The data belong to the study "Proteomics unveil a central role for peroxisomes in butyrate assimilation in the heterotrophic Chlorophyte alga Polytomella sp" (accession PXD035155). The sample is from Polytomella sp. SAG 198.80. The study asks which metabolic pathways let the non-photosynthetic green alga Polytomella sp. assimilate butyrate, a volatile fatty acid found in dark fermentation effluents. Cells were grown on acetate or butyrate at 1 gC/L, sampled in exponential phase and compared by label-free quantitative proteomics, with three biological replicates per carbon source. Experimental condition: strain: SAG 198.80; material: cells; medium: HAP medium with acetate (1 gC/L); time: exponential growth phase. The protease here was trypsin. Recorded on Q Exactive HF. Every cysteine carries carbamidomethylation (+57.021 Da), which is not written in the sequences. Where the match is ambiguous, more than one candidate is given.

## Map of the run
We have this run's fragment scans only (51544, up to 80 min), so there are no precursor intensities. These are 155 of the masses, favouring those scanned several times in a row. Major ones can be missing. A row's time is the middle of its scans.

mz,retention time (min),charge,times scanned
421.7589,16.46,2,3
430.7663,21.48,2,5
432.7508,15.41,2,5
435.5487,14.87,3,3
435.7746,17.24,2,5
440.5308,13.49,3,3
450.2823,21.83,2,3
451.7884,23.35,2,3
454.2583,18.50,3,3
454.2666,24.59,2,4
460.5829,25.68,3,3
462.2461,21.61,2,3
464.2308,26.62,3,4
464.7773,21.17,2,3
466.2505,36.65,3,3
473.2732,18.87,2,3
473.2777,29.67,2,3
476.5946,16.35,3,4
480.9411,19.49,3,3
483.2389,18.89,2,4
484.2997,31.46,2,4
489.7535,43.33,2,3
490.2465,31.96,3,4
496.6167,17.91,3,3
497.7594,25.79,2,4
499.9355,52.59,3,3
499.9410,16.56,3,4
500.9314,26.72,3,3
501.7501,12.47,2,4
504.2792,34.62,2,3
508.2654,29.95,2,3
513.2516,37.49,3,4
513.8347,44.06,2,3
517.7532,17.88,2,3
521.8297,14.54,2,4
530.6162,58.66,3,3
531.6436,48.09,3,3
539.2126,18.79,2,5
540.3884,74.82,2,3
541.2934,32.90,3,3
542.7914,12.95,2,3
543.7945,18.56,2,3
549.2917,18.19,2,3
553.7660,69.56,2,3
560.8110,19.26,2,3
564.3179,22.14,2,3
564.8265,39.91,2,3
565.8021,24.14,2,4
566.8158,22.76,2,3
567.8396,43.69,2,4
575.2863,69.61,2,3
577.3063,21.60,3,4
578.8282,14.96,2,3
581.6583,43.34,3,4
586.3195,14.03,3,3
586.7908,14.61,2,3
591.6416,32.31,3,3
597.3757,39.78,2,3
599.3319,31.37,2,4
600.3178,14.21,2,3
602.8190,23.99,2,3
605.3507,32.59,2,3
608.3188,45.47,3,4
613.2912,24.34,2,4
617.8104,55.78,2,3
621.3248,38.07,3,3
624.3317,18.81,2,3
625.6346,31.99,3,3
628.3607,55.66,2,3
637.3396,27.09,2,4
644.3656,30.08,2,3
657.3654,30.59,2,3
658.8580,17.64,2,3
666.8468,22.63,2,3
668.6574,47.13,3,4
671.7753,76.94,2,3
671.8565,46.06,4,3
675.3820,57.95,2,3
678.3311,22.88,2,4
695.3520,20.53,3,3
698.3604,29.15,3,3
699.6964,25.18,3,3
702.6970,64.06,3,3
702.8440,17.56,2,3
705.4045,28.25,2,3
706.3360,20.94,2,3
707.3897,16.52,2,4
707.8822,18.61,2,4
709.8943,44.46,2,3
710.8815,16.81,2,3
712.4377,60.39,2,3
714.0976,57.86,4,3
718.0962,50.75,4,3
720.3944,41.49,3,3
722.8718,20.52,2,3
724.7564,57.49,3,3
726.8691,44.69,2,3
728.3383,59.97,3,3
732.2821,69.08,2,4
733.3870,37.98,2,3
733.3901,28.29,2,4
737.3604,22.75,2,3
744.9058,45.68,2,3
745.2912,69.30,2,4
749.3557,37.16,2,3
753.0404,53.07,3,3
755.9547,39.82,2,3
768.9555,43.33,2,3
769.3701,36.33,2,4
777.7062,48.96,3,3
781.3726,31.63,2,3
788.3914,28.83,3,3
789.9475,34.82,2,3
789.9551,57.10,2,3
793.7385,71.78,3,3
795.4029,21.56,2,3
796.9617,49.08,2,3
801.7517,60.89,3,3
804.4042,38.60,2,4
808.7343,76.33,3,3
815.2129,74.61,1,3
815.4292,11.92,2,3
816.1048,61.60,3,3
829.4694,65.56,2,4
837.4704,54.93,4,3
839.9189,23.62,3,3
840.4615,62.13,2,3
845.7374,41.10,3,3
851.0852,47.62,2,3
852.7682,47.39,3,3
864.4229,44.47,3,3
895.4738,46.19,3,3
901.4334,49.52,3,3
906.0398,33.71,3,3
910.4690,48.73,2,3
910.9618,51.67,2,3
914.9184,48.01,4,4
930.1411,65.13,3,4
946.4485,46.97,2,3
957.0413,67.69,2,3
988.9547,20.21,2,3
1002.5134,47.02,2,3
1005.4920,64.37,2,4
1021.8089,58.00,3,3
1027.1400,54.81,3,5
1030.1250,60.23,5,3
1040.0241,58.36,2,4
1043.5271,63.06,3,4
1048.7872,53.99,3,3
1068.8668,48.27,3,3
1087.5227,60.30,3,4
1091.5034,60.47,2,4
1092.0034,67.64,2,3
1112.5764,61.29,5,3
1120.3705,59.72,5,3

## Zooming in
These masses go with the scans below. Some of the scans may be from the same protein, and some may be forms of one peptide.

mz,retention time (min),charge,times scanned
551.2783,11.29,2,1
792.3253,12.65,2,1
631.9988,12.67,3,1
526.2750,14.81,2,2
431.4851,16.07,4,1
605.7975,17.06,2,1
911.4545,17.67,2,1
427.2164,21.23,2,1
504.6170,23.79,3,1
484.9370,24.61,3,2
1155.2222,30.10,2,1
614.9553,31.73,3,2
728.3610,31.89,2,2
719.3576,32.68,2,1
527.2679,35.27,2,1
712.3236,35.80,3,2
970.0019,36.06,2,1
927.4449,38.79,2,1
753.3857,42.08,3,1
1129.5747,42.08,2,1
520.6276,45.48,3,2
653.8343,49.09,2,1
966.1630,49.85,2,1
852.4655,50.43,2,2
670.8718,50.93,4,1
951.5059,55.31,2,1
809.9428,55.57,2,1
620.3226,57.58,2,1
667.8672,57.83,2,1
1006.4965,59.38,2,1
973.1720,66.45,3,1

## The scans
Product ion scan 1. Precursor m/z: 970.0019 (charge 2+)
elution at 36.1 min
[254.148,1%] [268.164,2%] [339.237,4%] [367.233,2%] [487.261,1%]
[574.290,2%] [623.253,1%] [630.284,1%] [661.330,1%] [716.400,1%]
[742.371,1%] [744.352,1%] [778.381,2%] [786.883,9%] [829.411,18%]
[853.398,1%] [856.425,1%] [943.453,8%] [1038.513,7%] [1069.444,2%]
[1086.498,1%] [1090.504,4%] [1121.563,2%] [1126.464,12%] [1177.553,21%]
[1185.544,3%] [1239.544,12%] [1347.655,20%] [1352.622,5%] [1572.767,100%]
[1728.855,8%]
Top candidate: LPGVPQGLSFNPASSPQSR, confident, 99%
From: Uncharacterized protein (PPAR00522_LOCUS8886, A0A7S0UV75, Polytomella parva)
Labelled peaks:
  1572.767 y15
  1177.553 y11
  1347.655 y13
  829.411 y8
  786.883 y15^2+
  943.453 y9
  1728.855 y17
  339.237 a4
  268.164 b3
  778.381 y15-NH3^2+
  574.290 y5
  367.233 b4
  254.148 int(PGV)
  487.261 y4
  856.425 y17-NH3^2+

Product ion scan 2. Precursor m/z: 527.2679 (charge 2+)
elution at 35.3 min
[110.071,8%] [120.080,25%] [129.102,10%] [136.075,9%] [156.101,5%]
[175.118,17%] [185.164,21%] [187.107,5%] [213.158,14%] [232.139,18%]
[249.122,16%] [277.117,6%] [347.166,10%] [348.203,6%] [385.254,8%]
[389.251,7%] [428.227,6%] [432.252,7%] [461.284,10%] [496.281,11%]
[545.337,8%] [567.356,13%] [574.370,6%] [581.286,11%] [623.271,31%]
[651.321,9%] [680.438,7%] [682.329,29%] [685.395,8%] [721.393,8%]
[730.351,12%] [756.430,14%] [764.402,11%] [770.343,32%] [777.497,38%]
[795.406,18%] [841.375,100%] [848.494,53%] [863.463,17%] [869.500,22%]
Top candidate: VLAFFEN[+0.9840]GR, confident, 99%
From: ethanolamine kinase (PPAR00522_LOCUS21396, A0A7S0VNF9, Polytomella parva)
Labelled peaks:
  841.375 y7
  770.343 y6
  623.271 y5
  120.080 imm F
  185.164 a2
  232.139 y2
  175.118 y1
  249.122 int(FE-CO)
  213.158 b2
  347.166 y3
  277.117 int(FE)

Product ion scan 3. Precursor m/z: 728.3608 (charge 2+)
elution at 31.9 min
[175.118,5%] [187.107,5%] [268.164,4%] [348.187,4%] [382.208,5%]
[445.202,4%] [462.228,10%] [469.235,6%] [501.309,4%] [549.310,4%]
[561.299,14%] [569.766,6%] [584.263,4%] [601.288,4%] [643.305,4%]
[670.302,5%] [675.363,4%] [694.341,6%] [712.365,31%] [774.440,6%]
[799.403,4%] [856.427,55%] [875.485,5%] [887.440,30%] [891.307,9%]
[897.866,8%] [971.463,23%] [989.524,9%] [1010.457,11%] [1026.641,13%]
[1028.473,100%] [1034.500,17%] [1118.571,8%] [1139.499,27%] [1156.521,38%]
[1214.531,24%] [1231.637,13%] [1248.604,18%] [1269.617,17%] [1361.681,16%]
Top candidate: SVLQGDGSYINFR, confident, 99%
From: DNA-directed RNA polymerase subunit (PPAR00522_LOCUS7876, A0A7S0YI02, Polytomella parva)
Labelled peaks:
  1028.473 y9
  856.427 y7
  1156.521 y10
  1139.499 y10-NH3
  1269.617 y11
  1010.457 y9-H2O
  569.766 y10-H2O^2+
  187.107 b2
  175.118 y1
  799.403 y6
  549.310 y4

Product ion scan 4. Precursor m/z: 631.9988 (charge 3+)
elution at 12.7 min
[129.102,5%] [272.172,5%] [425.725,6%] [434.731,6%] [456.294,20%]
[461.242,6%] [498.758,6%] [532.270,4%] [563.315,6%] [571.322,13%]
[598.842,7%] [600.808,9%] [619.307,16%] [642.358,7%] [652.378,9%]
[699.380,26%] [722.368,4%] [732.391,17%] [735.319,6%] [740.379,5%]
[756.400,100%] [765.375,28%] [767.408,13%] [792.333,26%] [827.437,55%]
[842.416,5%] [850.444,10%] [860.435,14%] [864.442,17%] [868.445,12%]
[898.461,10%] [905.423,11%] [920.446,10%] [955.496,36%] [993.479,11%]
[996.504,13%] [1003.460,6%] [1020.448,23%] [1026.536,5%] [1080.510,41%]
Top candidate: GAQKPAVDTAGAAGGADLAPR, confident, 99%
From: Uncharacterized protein (PPAR00522_LOCUS8886, A0A7S0UV75, Polytomella parva)
Labelled peaks:
  756.400 y8
  827.437 y9
  955.496 y11
  699.380 y7
  456.294 y4
  860.435 b20^2+
  767.408 b8
  571.322 y5
  996.504 b11
  868.445 b9
  850.444 b9-H2O
  652.378 b7
  642.358 y6
  434.731 b9^2+
  425.725 b9-H2O^2+
  461.242 b10-H2O^2+
  498.758 b11^2+
  1026.536 y12
  272.172 y2

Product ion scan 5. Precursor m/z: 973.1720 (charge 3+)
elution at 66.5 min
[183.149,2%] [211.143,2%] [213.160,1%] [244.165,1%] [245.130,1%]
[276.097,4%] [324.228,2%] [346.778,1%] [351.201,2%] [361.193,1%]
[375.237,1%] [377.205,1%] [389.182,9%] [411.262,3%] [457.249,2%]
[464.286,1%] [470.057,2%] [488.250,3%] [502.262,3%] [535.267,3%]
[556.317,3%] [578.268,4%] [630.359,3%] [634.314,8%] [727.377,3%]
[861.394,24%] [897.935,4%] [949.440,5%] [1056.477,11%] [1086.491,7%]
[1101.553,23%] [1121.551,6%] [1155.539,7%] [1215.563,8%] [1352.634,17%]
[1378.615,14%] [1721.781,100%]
Top candidate: unassigned

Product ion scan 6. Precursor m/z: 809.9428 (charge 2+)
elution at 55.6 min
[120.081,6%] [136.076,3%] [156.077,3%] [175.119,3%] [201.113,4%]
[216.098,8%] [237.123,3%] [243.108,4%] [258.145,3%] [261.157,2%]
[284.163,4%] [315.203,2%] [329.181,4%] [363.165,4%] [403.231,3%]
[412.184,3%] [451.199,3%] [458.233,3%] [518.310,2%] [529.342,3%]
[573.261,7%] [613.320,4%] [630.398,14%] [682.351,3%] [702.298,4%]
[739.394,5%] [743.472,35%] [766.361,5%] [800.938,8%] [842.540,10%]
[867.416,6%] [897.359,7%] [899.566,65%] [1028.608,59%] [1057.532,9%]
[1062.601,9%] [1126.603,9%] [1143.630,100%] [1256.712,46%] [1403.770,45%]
Top candidate: QSFLDEGVLTALAVR, confident, 99%
From: Uncharacterized protein (PPAR00522_LOCUS15296, A0A7S0V633, Polytomella parva)
Labelled peaks:
  1143.630 y11
  899.566 y9
  1028.608 y10
  1256.712 y12
  1403.770 y13
  743.472 y7
  630.398 y6
  842.540 y8
  1126.603 y11-NH3
  216.098 b2
  800.938 p-H2O^2+
  573.261 b5-H2O
  120.081 imm F
  363.165 b3
  702.298 b6-H2O
  529.342 y5
  175.119 y1
  458.233 b4-H2O
  261.157 int(FL)

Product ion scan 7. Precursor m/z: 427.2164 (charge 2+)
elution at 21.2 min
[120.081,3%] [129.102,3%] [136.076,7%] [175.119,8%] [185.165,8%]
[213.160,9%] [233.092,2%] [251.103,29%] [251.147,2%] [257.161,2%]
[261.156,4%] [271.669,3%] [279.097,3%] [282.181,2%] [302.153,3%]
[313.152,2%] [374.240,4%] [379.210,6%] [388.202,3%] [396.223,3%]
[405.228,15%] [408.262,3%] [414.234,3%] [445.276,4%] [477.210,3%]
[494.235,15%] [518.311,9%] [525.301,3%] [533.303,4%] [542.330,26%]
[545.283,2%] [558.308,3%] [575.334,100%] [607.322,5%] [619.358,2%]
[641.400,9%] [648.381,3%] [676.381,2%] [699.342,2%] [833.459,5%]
Top candidate: DYGIMVR, confident, 98%
From: histidinol-phosphate transaminase (PPAR00522_LOCUS14040, A0A7S0V7D7, Polytomella parva)
Labelled peaks:
  575.334 y5
  251.103 a2
  405.228 y3
  518.311 y4
  175.119 y1
  136.076 imm Y
  388.202 y3-NH3
  279.097 b2
  302.153 int(GIM)
  558.308 y5-NH3
  257.161 y2-NH3
  251.147 y4-NH3^2+
Probable co-eluting peptide: VLVPALNK, 2+, precursor 427.28. Ions: b2 213.160, y2 261.156, y3 374.240, y4 445.276, y5 542.330, y6 641.400

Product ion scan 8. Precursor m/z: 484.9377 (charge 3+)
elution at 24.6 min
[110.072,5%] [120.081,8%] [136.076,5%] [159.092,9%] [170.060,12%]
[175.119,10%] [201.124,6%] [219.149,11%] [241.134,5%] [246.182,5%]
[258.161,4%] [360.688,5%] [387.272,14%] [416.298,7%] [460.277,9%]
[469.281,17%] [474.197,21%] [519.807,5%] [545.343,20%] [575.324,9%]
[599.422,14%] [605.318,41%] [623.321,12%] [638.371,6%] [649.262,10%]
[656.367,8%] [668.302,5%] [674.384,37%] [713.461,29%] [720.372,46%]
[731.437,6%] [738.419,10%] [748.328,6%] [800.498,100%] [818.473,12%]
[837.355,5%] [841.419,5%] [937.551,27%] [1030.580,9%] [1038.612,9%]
Top candidate: WVETHSNLVVLR, confident, 99%
From: histidinol-phosphate transaminase (PPAR00522_LOCUS14040, A0A7S0V7D7, Polytomella parva)
Labelled peaks:
  800.498 y7
  713.461 y6
  937.551 y8
  469.281 y8^2+
  599.422 y5
  387.272 y3
  175.119 y1
  159.092 imm W
  575.324 y10-H2O^2+
  460.277 y8-H2O^2+
  1038.612 y9
  110.072 imm H
  519.807 y9^2+
  837.355 b7-NH3
  258.161 a2

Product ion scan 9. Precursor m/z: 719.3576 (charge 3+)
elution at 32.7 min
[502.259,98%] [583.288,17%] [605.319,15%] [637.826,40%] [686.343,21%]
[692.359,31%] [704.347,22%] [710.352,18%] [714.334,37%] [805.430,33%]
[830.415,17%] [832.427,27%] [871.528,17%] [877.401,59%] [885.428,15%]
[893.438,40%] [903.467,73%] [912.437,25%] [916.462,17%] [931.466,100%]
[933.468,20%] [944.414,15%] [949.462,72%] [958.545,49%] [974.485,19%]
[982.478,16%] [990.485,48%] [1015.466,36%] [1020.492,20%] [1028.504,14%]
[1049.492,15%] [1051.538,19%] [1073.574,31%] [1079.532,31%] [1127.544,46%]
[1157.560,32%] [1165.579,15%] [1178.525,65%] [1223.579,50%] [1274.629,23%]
Top candidate: KALQDMPFPHIYPDPETR picked at isotope +1, probable, 90%
From: histidinol-phosphate transaminase (PPAR00522_LOCUS14040, A0A7S0V7D7, Polytomella parva)
Labelled peaks:
  931.466 b8
  502.259 y4
  903.467 a8
  877.401 y7
  990.485 y8
  1127.544 y9
  714.334 y6
  686.343 y11^2+
  583.288 b10^2+
  1165.579 b10

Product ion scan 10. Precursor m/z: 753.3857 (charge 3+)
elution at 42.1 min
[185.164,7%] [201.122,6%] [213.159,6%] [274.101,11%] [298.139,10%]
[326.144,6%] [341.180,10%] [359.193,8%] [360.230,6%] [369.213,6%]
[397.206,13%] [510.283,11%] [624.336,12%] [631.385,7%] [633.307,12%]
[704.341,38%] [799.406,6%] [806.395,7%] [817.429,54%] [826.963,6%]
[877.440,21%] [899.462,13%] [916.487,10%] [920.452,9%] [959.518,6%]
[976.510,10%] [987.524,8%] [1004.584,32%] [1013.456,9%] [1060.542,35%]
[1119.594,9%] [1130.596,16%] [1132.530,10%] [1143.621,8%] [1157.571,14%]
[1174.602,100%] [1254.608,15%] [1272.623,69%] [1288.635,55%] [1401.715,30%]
Top candidate: IVFLTSPNNPDGSVIAEEDLK, probable, 90%
From: histidinol-phosphate transaminase (PPAR00522_LOCUS14040, A0A7S0V7D7, Polytomella parva)
Labelled peaks:
  1272.623 y12
  817.429 y7
  704.341 y6
  1060.542 y10
  1254.608 y12-H2O
  1157.571 y11-H2O
  899.462 y8-NH3
  633.307 y5
  916.487 y8
  185.164 a2
  213.159 b2
  799.406 y7-H2O
  360.230 b3
  326.144 int(PNN)

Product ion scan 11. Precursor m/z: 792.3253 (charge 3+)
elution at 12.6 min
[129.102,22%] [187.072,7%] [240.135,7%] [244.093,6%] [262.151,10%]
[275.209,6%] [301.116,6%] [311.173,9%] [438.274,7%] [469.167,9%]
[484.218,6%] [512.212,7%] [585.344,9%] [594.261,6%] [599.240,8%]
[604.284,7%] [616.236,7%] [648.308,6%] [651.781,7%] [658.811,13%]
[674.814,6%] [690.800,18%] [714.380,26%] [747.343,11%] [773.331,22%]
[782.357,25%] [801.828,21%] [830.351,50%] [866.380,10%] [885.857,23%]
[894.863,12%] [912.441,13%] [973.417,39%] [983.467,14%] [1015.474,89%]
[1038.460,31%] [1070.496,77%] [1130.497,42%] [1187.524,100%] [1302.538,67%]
Top candidate: GVGGGEEEGGGGEDGDGEDEFYKK picked at isotope +1, confident, 99%
From: Sas10 C-terminal domain-containing protein (PPAR00522_LOCUS15839, A0A7S0VGJ1, Polytomella parva)
Labelled peaks:
  1187.524 y10
  1015.474 y8
  1302.538 y11
  830.351 y16^2+
  1130.497 y9
  714.380 y5
  885.857 y17-H2O^2+
  773.331 y14^2+
  129.102 a2
  801.828 y15^2+
  894.863 y17^2+
  585.344 y4
  651.781 y11^2+
  438.274 y3
  187.072 int(GE)
  301.116 int(GGGE)
  594.261 y10^2+
  244.093 int(GGE)
  275.209 y2

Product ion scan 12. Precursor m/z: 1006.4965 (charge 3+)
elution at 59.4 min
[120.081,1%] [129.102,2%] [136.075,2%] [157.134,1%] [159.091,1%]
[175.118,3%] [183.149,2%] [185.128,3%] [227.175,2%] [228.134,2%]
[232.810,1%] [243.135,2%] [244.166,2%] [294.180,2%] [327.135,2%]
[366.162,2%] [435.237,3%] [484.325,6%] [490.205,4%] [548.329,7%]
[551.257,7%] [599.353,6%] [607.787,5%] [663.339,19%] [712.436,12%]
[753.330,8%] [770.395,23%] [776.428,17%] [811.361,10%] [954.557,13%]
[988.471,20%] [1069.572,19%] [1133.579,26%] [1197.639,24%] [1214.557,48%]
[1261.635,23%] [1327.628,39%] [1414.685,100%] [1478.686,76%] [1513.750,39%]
Top candidate: LAEENNVSKDNILVGCGADELIDLLM[+15.9949]R, probable, 90%
From: histidinol-phosphate transaminase (PPAR00522_LOCUS14040, A0A7S0V7D7, Polytomella parva)
Labelled peaks:
  1414.685 y13-CH4SO
  1478.686 y13
  1214.557 b11
  1513.750 y14-CH4SO
  1327.628 b12
  1133.579 y9
  1197.639 y11-CH4SO
  1261.635 y11
  770.395 b14^2+
  663.339 y5
  776.428 y6
  954.557 y8-CH4SO
  753.330 b7-NH3
  548.329 y4
  607.787 b11^2+
  175.118 y1
  185.128 b2
  435.237 y3
  228.134 int(NI)
  227.175 int(IL)
  243.135 int(EL)
  157.134 a2

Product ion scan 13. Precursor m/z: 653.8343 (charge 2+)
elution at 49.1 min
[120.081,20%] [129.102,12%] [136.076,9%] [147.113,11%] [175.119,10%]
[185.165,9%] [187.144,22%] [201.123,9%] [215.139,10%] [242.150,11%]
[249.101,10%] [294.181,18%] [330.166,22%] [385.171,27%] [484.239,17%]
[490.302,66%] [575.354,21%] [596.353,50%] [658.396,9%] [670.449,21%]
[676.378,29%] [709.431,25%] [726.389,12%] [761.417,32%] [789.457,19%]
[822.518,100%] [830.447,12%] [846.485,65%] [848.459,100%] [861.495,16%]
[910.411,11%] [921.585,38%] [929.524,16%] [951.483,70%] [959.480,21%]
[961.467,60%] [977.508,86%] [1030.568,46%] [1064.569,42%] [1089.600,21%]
Top candidate: [+42.0106]-SSLESWTLSVR, confident, 99%
From: Ubiquitin-like domain-containing protein (PPAR00522_LOCUS6796, A0A7S0US14, Polytomella parva)
Labelled peaks:
  848.459 y7
  977.508 y8
  761.417 y6
  330.166 b3
  959.480 y8-H2O
  575.354 y5
  830.447 y7-H2O
  175.119 y1

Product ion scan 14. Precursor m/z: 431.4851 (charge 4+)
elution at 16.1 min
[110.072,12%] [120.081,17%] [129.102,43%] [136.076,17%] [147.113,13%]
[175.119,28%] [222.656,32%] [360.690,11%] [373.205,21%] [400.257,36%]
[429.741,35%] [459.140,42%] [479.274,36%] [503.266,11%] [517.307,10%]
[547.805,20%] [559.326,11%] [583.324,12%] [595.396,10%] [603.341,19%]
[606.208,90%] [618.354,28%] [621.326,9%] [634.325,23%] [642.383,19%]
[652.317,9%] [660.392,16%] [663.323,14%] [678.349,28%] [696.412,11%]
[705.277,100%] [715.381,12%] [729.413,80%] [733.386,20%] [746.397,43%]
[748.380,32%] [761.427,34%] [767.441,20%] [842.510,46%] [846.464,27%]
Top candidate: EKEEIHVLADDLRR, confident, 99%
From: Uncharacterized protein (PPAR00522_LOCUS7937, A0A7S0YBV2, Polytomella parva)
Labelled peaks:
  479.274 y8^2+
  429.741 y7^2+
  222.656 y3^2+
  175.119 y1
  373.205 y6^2+
  733.386 y12^2+
  547.805 y9^2+
  110.072 imm H
  559.326 y4

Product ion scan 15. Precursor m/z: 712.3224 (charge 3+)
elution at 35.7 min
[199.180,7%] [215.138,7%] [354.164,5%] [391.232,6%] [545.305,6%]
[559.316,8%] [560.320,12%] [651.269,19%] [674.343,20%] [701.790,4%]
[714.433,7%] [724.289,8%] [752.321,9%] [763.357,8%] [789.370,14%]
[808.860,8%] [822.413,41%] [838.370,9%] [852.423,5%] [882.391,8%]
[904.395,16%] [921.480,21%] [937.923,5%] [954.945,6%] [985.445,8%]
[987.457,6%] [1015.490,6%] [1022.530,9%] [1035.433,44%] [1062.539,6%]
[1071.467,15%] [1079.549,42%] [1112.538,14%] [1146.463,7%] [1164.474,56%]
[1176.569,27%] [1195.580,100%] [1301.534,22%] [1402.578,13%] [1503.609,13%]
Top candidate: ELEFLTTHEMDDEIEQR, confident, 99%
From: ABC transporter domain-containing protein (PPAR00522_LOCUS21, A0A7S0UIB1, Polytomella parva)
Labelled peaks:
  1164.474 y9
  1035.433 y8
  1301.534 y10
  674.343 y5
  651.269 y10^2+
  904.395 y7
  789.370 y6
  1402.578 y11
  752.321 y12^2+
  808.860 y13^2+
  882.391 y14^2+
  1146.463 y9-H2O
  215.138 a2
  545.305 y4
  354.164 b3-H2O
  701.790 y11^2+

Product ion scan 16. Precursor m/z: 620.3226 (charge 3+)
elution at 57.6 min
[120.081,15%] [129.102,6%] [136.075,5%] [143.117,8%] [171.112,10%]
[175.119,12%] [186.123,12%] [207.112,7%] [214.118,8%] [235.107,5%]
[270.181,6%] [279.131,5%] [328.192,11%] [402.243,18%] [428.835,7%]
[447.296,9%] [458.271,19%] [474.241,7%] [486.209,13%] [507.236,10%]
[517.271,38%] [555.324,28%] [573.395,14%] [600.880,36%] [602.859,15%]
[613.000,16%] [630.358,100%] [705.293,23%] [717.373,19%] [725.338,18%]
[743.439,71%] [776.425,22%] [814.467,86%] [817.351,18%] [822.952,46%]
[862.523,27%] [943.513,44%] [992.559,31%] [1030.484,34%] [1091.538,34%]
Top candidate: ITDTDAAEVEALIDNLR, confident, 99%
From: Uncharacterized protein (PPAR00522_LOCUS7937, A0A7S0YBV2, Polytomella parva)
Labelled peaks:
  630.358 y5
  814.467 y7
  743.439 y6
  943.513 y8
  517.271 y4
  817.351 b8
  402.243 y3
  175.119 y1

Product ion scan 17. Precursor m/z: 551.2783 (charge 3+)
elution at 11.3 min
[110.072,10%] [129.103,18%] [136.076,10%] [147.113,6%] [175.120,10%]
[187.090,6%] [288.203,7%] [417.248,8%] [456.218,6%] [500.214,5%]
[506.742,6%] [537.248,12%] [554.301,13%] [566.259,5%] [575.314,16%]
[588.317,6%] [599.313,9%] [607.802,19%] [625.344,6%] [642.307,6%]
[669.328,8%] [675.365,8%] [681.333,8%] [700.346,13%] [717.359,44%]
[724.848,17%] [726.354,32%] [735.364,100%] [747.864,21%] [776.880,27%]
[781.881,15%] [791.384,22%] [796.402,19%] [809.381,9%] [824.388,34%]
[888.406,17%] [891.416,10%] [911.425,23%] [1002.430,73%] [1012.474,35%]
Top candidate: TPGMYVYVTKEFSK picked at isotope +2, unlikely, 25%; or TVLEQTRSWMESGK, unlikely, 10%
From: DNA-directed RNA polymerase subunit (PPAR00522_LOCUS7876, A0A7S0YI02, Polytomella parva), if the peptide is right
Labelled peaks (first sequence):
  717.359 y12-H2O^2+
  1012.474 b9
  726.354 y12^2+
  911.425 b8
  129.103 y1-H2O
  700.346 b12-NH3^2+
  136.076 imm Y
  147.113 y1

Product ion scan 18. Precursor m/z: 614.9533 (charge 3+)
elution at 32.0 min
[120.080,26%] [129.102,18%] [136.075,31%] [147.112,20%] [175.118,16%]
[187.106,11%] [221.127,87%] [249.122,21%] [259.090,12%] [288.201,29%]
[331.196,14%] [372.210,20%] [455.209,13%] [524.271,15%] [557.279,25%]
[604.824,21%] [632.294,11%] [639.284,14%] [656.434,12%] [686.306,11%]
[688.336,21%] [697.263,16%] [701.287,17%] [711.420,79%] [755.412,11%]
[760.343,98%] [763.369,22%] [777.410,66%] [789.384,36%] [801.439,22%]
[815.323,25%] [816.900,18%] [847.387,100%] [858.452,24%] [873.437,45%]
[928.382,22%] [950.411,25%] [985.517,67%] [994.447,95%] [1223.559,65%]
Top candidate: TFEEITQFHADDYVK, probable, 90%
From: histone deacetylase (PPAR00522_LOCUS11187, A0A7S0UYE8, Polytomella parva)
Labelled peaks:
  847.387 y7
  994.447 y8
  221.127 a2
  1223.559 y10
  136.075 imm Y
  120.080 imm F
  249.122 b2
  147.112 y1
  129.102 y1-H2O
  524.271 y4

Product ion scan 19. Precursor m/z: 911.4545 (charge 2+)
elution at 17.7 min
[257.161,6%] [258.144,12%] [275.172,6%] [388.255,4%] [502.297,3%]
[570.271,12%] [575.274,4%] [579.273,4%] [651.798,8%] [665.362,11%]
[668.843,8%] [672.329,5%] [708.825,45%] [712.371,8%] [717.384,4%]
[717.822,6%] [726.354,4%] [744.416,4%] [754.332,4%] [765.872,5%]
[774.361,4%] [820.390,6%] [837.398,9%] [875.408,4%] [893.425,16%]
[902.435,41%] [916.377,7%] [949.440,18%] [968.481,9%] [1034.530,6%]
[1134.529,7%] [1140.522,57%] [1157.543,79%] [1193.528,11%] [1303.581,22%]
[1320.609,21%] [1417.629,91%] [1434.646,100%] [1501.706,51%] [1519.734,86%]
Top candidate: QLEDERTLGDYNIQK, confident, 99%
From: Ubiquitin-like domain-containing protein (PPAR00522_LOCUS5464, A0A7S0UQE0, Polytomella parva)
Labelled peaks:
  1434.646 b12
  1417.629 b12-NH3
  1157.543 b10
  1140.522 b10-NH3
  708.825 b12-H2O^2+
  902.435 p-H2O^2+
  1303.581 b11-NH3
  1320.609 b11
  570.271 b10-H2O^2+
  258.144 y2-NH3
  665.362 y5
  837.398 y7
  968.481 b8-NH3
  651.798 b11-H2O^2+
  668.843 y11^2+
  257.161 y2-H2O
  820.390 y7-NH3
  1034.530 y9-NH3
  717.822 b12^2+
  275.172 y2
  388.255 y3
  579.273 b10^2+
  726.354 y12^2+
  754.332 b6-NH3
  774.361 b13^2+
  502.297 y4

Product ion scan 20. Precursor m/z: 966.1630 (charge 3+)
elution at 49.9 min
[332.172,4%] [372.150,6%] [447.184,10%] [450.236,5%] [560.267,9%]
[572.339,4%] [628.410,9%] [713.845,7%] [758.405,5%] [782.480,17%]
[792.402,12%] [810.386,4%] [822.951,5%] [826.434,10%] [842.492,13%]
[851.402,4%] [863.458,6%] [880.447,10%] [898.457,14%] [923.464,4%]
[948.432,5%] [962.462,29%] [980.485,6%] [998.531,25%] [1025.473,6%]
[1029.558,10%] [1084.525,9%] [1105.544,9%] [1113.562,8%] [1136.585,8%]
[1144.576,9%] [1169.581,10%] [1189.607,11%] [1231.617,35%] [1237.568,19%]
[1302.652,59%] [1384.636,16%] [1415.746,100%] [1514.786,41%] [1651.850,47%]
Top candidate: GANEQGIETPFVHVIASDTNADNLILR picked at isotope +2, probable, 85%
From: DNA-directed RNA polymerase subunit (PPAR00522_LOCUS7876, A0A7S0YI02, Polytomella parva)
Labelled peaks:
  1415.746 y13
  1302.652 y12
  1651.850 y15
  1514.786 y14
  1231.617 y11
  1189.607 y22-NH3^2+
  826.434 y15^2+
  1029.558 y9
  628.410 y5
  1144.576 y10
  372.150 b4

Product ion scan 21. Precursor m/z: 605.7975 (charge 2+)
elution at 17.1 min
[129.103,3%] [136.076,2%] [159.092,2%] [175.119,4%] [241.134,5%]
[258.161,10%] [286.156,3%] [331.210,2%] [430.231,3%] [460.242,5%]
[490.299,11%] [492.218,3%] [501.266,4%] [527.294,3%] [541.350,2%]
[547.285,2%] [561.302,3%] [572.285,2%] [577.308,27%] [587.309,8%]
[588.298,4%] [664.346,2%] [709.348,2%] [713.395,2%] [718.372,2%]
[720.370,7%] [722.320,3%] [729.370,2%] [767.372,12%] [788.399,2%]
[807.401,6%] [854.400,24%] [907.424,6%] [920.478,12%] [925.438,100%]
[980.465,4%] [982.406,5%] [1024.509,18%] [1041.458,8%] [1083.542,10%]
Top candidate: WVASYGSEGVR, confident, 99%
From: Uncharacterized protein (PPAR00522_LOCUS8886, A0A7S0UV75, Polytomella parva)
Labelled peaks:
  925.438 y9
  854.400 y8
  1024.509 y10
  767.372 y7
  258.161 a2
  907.424 y9-H2O
  175.119 y1
  286.156 b2
  159.092 imm W
  331.210 y3
  136.076 imm Y
  547.285 y5

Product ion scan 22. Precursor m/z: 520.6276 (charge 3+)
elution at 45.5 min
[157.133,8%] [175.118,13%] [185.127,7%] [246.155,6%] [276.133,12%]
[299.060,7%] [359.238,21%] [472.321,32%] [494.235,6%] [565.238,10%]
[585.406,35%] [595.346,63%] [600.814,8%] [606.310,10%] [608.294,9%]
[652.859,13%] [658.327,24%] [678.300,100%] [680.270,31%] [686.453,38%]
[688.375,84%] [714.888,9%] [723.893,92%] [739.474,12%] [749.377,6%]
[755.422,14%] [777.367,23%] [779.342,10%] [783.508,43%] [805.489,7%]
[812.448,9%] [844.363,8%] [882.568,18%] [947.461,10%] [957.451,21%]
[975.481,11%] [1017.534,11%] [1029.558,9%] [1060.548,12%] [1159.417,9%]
Top candidate: SATSTSELPLTLALR, probable, 85%
From: Uncharacterized protein (PPAR00522_LOCUS12305, A0A7S0YEZ1, Polytomella parva)
Labelled peaks:
  783.508 y7
  686.453 y6
  472.321 y4
  777.367 b8
  359.238 y3
  175.118 y1

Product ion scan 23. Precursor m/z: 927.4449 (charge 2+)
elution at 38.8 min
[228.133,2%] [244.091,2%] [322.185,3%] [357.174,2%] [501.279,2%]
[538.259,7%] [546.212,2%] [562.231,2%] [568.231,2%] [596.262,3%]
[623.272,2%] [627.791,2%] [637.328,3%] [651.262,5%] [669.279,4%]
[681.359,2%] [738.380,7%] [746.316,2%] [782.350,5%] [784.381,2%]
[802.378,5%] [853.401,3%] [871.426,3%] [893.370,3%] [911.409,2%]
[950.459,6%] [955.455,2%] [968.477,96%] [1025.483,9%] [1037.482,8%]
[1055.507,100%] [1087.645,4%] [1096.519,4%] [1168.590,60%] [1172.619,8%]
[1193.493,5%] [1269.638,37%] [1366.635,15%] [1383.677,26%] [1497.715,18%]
Top candidate: INENNTLSPSFVSEFR, confident, 99%
From: Uncharacterized protein (PPAR00522_LOCUS15296, A0A7S0V633, Polytomella parva)
Labelled peaks:
  1055.507 y9
  968.477 y8
  1168.590 y10
  1269.638 y11
  1383.677 y12
  1497.715 y13
  538.259 y4
  950.459 y8-H2O
  669.279 b6-NH3
  637.328 y5
  871.426 y7
  322.185 y2
  228.133 b2
  357.174 b3
  568.231 b5-NH3
  244.091 int(NE)

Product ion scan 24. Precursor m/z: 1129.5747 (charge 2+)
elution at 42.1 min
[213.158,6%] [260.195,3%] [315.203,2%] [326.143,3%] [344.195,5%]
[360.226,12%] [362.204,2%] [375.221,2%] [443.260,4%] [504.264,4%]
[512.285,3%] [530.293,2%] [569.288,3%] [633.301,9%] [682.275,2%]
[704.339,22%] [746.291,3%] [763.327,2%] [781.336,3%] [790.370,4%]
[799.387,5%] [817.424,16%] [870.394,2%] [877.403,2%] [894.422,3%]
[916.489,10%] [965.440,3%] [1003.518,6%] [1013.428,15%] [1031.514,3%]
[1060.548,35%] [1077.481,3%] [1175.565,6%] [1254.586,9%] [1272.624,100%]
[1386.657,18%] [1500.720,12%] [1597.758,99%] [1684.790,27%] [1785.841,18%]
Same neutral mass as scan 10, in a different charge state and at about the same time. Shared peaks include scan 10's b2, b3, y5, y6, y7, y8, y10 and y12.
Top candidate: IVFLTSPNNPDGSVIAEEDLK, confident, 99%
From: histidinol-phosphate transaminase (PPAR00522_LOCUS14040, A0A7S0V7D7, Polytomella parva)
Labelled peaks:
  1272.624 y12
  1597.758 y15
  1060.548 y10
  1684.790 y16
  704.339 y6
  1785.841 y17
  1386.657 y13
  817.424 y7
  1500.720 y14
  360.226 b3
  916.489 y8
  633.301 y5
  1003.518 y9
  213.158 b2
  1175.565 y11
  799.387 y15^2+
  344.195 int(FLT-H2O)
  790.370 y15-H2O^2+
  504.264 y4
  326.143 int(PNN)
  569.288 int(PDGSVI)
  260.195 y2
  362.204 int(FLT)
  375.221 y3

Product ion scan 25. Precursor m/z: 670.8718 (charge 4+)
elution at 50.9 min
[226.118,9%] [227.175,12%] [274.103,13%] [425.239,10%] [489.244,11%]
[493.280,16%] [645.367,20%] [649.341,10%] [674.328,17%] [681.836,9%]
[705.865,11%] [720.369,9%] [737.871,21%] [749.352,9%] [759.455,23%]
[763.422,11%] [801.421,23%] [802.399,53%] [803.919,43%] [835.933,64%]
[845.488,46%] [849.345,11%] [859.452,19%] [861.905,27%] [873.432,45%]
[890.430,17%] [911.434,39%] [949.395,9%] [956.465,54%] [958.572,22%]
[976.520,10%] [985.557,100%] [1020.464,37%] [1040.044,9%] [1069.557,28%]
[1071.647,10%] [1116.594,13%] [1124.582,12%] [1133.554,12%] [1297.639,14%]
Top candidate: SADLVVQGTKPNEQAALLSILFHTK, possible, 60%
From: Uncharacterized protein (PPAR00522_LOCUS2278, A0A7S0UR26, Polytomella parva), if the peptide is right
Labelled peaks:
  845.488 y7
  958.572 y8
  645.367 y5
  274.103 b3
  1071.647 y9
Probable co-eluting peptide: LPQPVLDIIM[+15.9949]AGAHNTFR, 3+, precursor 670.36. Ions: y7 802.399, y8 873.432, y9 1020.464, y10 1133.554

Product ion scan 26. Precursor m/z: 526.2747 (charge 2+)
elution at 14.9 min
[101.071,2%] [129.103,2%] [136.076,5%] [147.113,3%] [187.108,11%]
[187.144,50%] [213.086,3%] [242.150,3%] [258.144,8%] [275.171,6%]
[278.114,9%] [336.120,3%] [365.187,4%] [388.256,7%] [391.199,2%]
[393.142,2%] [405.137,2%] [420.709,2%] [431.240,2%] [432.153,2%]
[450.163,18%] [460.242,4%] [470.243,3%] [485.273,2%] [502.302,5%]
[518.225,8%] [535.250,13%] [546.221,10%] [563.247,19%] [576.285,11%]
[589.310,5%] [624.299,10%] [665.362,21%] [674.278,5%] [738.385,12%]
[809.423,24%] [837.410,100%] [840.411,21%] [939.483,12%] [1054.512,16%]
Relative to scan 19, the neutral mass is about 770.36 Da lighter. Shared peaks include that scan's y2, y3, y4, y5 and y7.
Top candidate: TLGDYNIQK, confident, 99%
From: Ubiquitin-like domain-containing protein (PPAR00522_LOCUS5464, A0A7S0UQE0, Polytomella parva)
Labelled peaks:
  837.410 y7
  187.144 a2
  665.362 y5
  450.163 int(GDYN)
  278.114 int(YN)
  258.144 y2-NH3
  388.256 y3
  275.171 y2
  502.302 y4
  136.076 imm Y
  336.120 int(GDY)
  242.150 int(IQ)
  147.113 y1
  129.103 y1-H2O
  393.142 int(DYN)
  391.199 int(YNI)
  101.071 imm Q
  485.273 y4-NH3

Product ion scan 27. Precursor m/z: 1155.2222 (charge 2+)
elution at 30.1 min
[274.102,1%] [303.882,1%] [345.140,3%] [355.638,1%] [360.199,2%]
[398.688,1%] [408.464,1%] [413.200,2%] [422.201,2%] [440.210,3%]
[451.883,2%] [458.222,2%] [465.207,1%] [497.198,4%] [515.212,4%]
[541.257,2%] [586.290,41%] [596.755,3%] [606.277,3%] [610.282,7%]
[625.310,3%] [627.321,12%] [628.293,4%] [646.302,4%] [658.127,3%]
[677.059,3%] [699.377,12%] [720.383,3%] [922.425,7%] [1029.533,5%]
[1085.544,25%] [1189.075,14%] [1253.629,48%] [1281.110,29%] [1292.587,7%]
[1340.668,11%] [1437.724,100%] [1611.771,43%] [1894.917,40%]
Top candidate: no confident match

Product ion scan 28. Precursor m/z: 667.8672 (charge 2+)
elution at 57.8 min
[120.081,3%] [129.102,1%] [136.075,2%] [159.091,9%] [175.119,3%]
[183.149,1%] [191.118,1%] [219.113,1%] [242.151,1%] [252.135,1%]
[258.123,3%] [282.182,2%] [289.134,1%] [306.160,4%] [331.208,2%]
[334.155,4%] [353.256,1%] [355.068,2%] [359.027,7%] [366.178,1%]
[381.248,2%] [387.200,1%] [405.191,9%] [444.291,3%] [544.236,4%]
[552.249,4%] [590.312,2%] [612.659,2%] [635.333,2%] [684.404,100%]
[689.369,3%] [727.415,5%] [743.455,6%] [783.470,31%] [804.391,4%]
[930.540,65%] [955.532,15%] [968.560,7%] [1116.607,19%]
Top candidate: FAWFVPALVER, confident, 99%
From: Tetratricopeptide repeat protein 21B (PPAR00522_LOCUS21948, A0A7S0VL94, Polytomella parva)
Labelled peaks:
  684.404 y6
  930.540 y8
  783.470 y7
  159.091 imm W
  405.191 b3
  306.160 int(WF-CO)
  334.155 int(WF)
  175.119 y1
  120.081 imm F
  258.123 int(AW)
  282.182 int(PAL)
  381.248 int(VPAL)
  219.113 b2
  191.118 a2

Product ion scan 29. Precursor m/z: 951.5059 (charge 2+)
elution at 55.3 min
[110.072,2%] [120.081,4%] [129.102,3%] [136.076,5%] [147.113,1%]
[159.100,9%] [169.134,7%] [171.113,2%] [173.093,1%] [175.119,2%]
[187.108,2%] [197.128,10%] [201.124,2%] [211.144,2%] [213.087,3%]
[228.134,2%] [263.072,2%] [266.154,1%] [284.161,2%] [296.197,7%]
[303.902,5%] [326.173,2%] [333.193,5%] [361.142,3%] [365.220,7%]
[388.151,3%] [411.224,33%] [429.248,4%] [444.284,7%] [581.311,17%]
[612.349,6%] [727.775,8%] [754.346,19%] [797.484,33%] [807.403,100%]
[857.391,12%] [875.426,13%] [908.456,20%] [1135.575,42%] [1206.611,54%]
Top candidate: SVPVVDVANLTPETFWK, confident, 99%
From: JmjC domain-containing protein (PPAR00522_LOCUS19331, A0A7S0YQE0, Polytomella parva)
Labelled peaks:
  807.403 y6
  1206.611 y10
  1135.575 y9
  411.224 int(PVVD)
  908.456 y7
  581.311 y4
  197.128 int(VP)
  169.134 int(VP-CO)
  365.220 b4-H2O
  296.197 int(VPV)
  333.193 y2
  120.081 imm F
  129.102 y1-H2O
  284.161 b3
  171.113 int(VA)
  228.134 int(NL)
  187.108 b2
  266.154 b3-H2O
  147.113 y1

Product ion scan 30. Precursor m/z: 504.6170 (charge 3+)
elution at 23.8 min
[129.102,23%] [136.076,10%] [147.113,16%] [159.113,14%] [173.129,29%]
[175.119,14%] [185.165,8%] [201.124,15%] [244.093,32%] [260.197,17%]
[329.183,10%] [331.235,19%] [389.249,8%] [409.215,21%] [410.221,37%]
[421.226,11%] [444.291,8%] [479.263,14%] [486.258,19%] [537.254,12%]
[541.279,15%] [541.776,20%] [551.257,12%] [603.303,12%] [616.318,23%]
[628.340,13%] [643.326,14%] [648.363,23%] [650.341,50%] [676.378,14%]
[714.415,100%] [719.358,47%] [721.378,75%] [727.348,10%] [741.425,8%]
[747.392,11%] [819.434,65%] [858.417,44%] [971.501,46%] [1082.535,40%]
Top candidate: TVLVQLNQHGFGAK, probable, 90%
From: ethanolamine kinase (PPAR00522_LOCUS21396, A0A7S0VNF9, Polytomella parva)
Labelled peaks:
  971.501 y9
  858.417 y8
  1082.535 y10-NH3
  173.129 a2
  129.102 y1-H2O
  616.318 y6
  541.776 y10-NH3^2+
  486.258 y9^2+
  147.113 y1
  201.124 b2
  479.263 y5
  727.348 y7-NH3

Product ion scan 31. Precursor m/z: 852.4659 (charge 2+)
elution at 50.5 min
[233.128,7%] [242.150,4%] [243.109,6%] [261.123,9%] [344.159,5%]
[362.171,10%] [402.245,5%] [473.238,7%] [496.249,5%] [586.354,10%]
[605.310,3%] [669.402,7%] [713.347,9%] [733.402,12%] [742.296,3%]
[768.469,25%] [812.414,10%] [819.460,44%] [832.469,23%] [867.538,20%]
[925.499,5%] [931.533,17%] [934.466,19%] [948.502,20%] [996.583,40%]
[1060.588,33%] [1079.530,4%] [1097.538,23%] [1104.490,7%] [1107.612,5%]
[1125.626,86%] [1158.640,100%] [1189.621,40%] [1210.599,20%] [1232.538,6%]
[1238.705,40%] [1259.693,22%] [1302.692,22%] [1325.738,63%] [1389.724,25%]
Top candidate: LAPYTPIEPFEVLSK, probable, 90%
From: histidinol-phosphate transaminase (PPAR00522_LOCUS14040, A0A7S0V7D7, Polytomella parva)
Labelled peaks:
  1158.640 y10
  819.460 y7
  1259.693 y11
  948.502 y8
  362.171 int(PYT)
  713.347 int(PIEPFE)
  473.238 int(PFEV)
  344.159 int(PYT-H2O)

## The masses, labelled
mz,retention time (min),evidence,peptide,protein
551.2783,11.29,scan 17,TPGMYVYVTKEFSK picked at isotope +2 (only a guess),"DNA-directed RNA polymerase subunit (A0A7S0YI02), if the peptide is right"
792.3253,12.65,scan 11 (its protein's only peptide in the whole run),GVGGGEEEGGGGEDGDGEDEFYKK picked at isotope +1,Sas10 C-terminal domain-containing protein (A0A7S0VGJ1) (rests on one peptide)
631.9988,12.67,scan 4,GAQKPAVDTAGAAGGADLAPR,Uncharacterized protein (A0A7S0UV75)
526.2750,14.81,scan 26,TLGDYNIQK,Ubiquitin-like domain-containing protein (A0A7S0UQE0)
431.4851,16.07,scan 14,EKEEIHVLADDLRR,Uncharacterized protein (A0A7S0YBV2)
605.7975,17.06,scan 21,WVASYGSEGVR,Uncharacterized protein (A0A7S0UV75)
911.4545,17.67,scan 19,QLEDERTLGDYNIQK,Ubiquitin-like domain-containing protein (A0A7S0UQE0)
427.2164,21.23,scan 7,DYGIMVR,histidinol-phosphate transaminase (A0A7S0V7D7)
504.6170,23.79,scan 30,TVLVQLNQHGFGAK,ethanolamine kinase (A0A7S0VNF9)
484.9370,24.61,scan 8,WVETHSNLVVLR,histidinol-phosphate transaminase (A0A7S0V7D7)
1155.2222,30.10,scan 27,not assigned,-
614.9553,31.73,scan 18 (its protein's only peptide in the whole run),TFEEITQFHADDYVK,histone deacetylase (A0A7S0UYE8) (rests on one peptide)
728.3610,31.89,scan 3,SVLQGDGSYINFR,DNA-directed RNA polymerase subunit (A0A7S0YI02)
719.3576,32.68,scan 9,KALQDMPFPHIYPDPETR picked at isotope +1,histidinol-phosphate transaminase (A0A7S0V7D7)
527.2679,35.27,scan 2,VLAFFEN[+0.9840]GR,ethanolamine kinase (A0A7S0VNF9)
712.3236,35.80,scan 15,ELEFLTTHEMDDEIEQR,ABC transporter domain-containing protein (A0A7S0UIB1)
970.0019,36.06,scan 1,LPGVPQGLSFNPASSPQSR,Uncharacterized protein (A0A7S0UV75)
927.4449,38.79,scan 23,INENNTLSPSFVSEFR,Uncharacterized protein (A0A7S0V633)
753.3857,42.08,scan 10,IVFLTSPNNPDGSVIAEEDLK,histidinol-phosphate transaminase (A0A7S0V7D7)
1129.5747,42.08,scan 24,IVFLTSPNNPDGSVIAEEDLK,histidinol-phosphate transaminase (A0A7S0V7D7)
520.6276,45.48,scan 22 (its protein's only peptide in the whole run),SATSTSELPLTLALR,Uncharacterized protein (A0A7S0YEZ1) (rests on one peptide)
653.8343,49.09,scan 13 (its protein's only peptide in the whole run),[+42.0106]-SSLESWTLSVR,Ubiquitin-like domain-containing protein (A0A7S0US14) (rests on one peptide)
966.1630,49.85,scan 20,GANEQGIETPFVHVIASDTNADNLILR picked at isotope +2,DNA-directed RNA polymerase subunit (A0A7S0YI02)
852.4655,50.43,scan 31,LAPYTPIEPFEVLSK,histidinol-phosphate transaminase (A0A7S0V7D7)
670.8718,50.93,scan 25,SADLVVQGTKPNEQAALLSILFHTK (uncertain),"Uncharacterized protein (A0A7S0UR26), if the peptide is right"
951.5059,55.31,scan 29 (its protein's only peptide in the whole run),SVPVVDVANLTPETFWK,JmjC domain-containing protein (A0A7S0YQE0) (rests on one peptide)
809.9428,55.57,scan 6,QSFLDEGVLTALAVR,Uncharacterized protein (A0A7S0V633)
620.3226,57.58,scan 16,ITDTDAAEVEALIDNLR,Uncharacterized protein (A0A7S0YBV2)
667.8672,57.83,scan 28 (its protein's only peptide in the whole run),FAWFVPALVER,Tetratricopeptide repeat protein 21B (A0A7S0VL94) (rests on one peptide)
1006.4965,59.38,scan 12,LAEENNVSKDNILVGCGADELIDLLM[+15.9949]R,histidinol-phosphate transaminase (A0A7S0V7D7)
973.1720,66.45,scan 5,not assigned,-

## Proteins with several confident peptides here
- Scans 1, 4 and 21: 3 peptides of Uncharacterized protein (PPAR00522_LOCUS8886, A0A7S0UV75, Polytomella parva). These scans cover residues 144-154, 288-306 and 354-374 of its 427 residues.
- Scans 2 and 30: 2 peptides of ethanolamine kinase (PPAR00522_LOCUS21396, A0A7S0VNF9, Polytomella parva). These scans cover residues 89-111 of its 395 residues.
- Scans 3 and 20: 2 peptides of DNA-directed RNA polymerase subunit (PPAR00522_LOCUS7876, A0A7S0YI02, Polytomella parva). These scans cover residues 1226-1252 and 1365-1377 of its 1481 residues. Scan 17 may belong here too.
- Scans 6 and 23: 2 peptides of Uncharacterized protein (PPAR00522_LOCUS15296, A0A7S0V633, Polytomella parva). These scans cover residues 15-29 and 95-110 of its 164 residues.
- Scans 7, 8, 9, 10, 12, 24 and 31: 6 peptides of histidinol-phosphate transaminase (PPAR00522_LOCUS14040, A0A7S0V7D7, Polytomella parva). These scans cover residues 58-72, 99-116, 122-148, 205-225, 252-263 and 370-376 of its 413 residues.
- Scans 14 and 16: 2 peptides of Uncharacterized protein (PPAR00522_LOCUS7937, A0A7S0YBV2, Polytomella parva). These scans cover residues 204-217 and 290-306 of its 383 residues.
- Scans 19 and 26: 2 peptides of Ubiquitin-like domain-containing protein (PPAR00522_LOCUS5464, A0A7S0UQE0, Polytomella parva). These scans cover residues 49-63 of its 128 residues.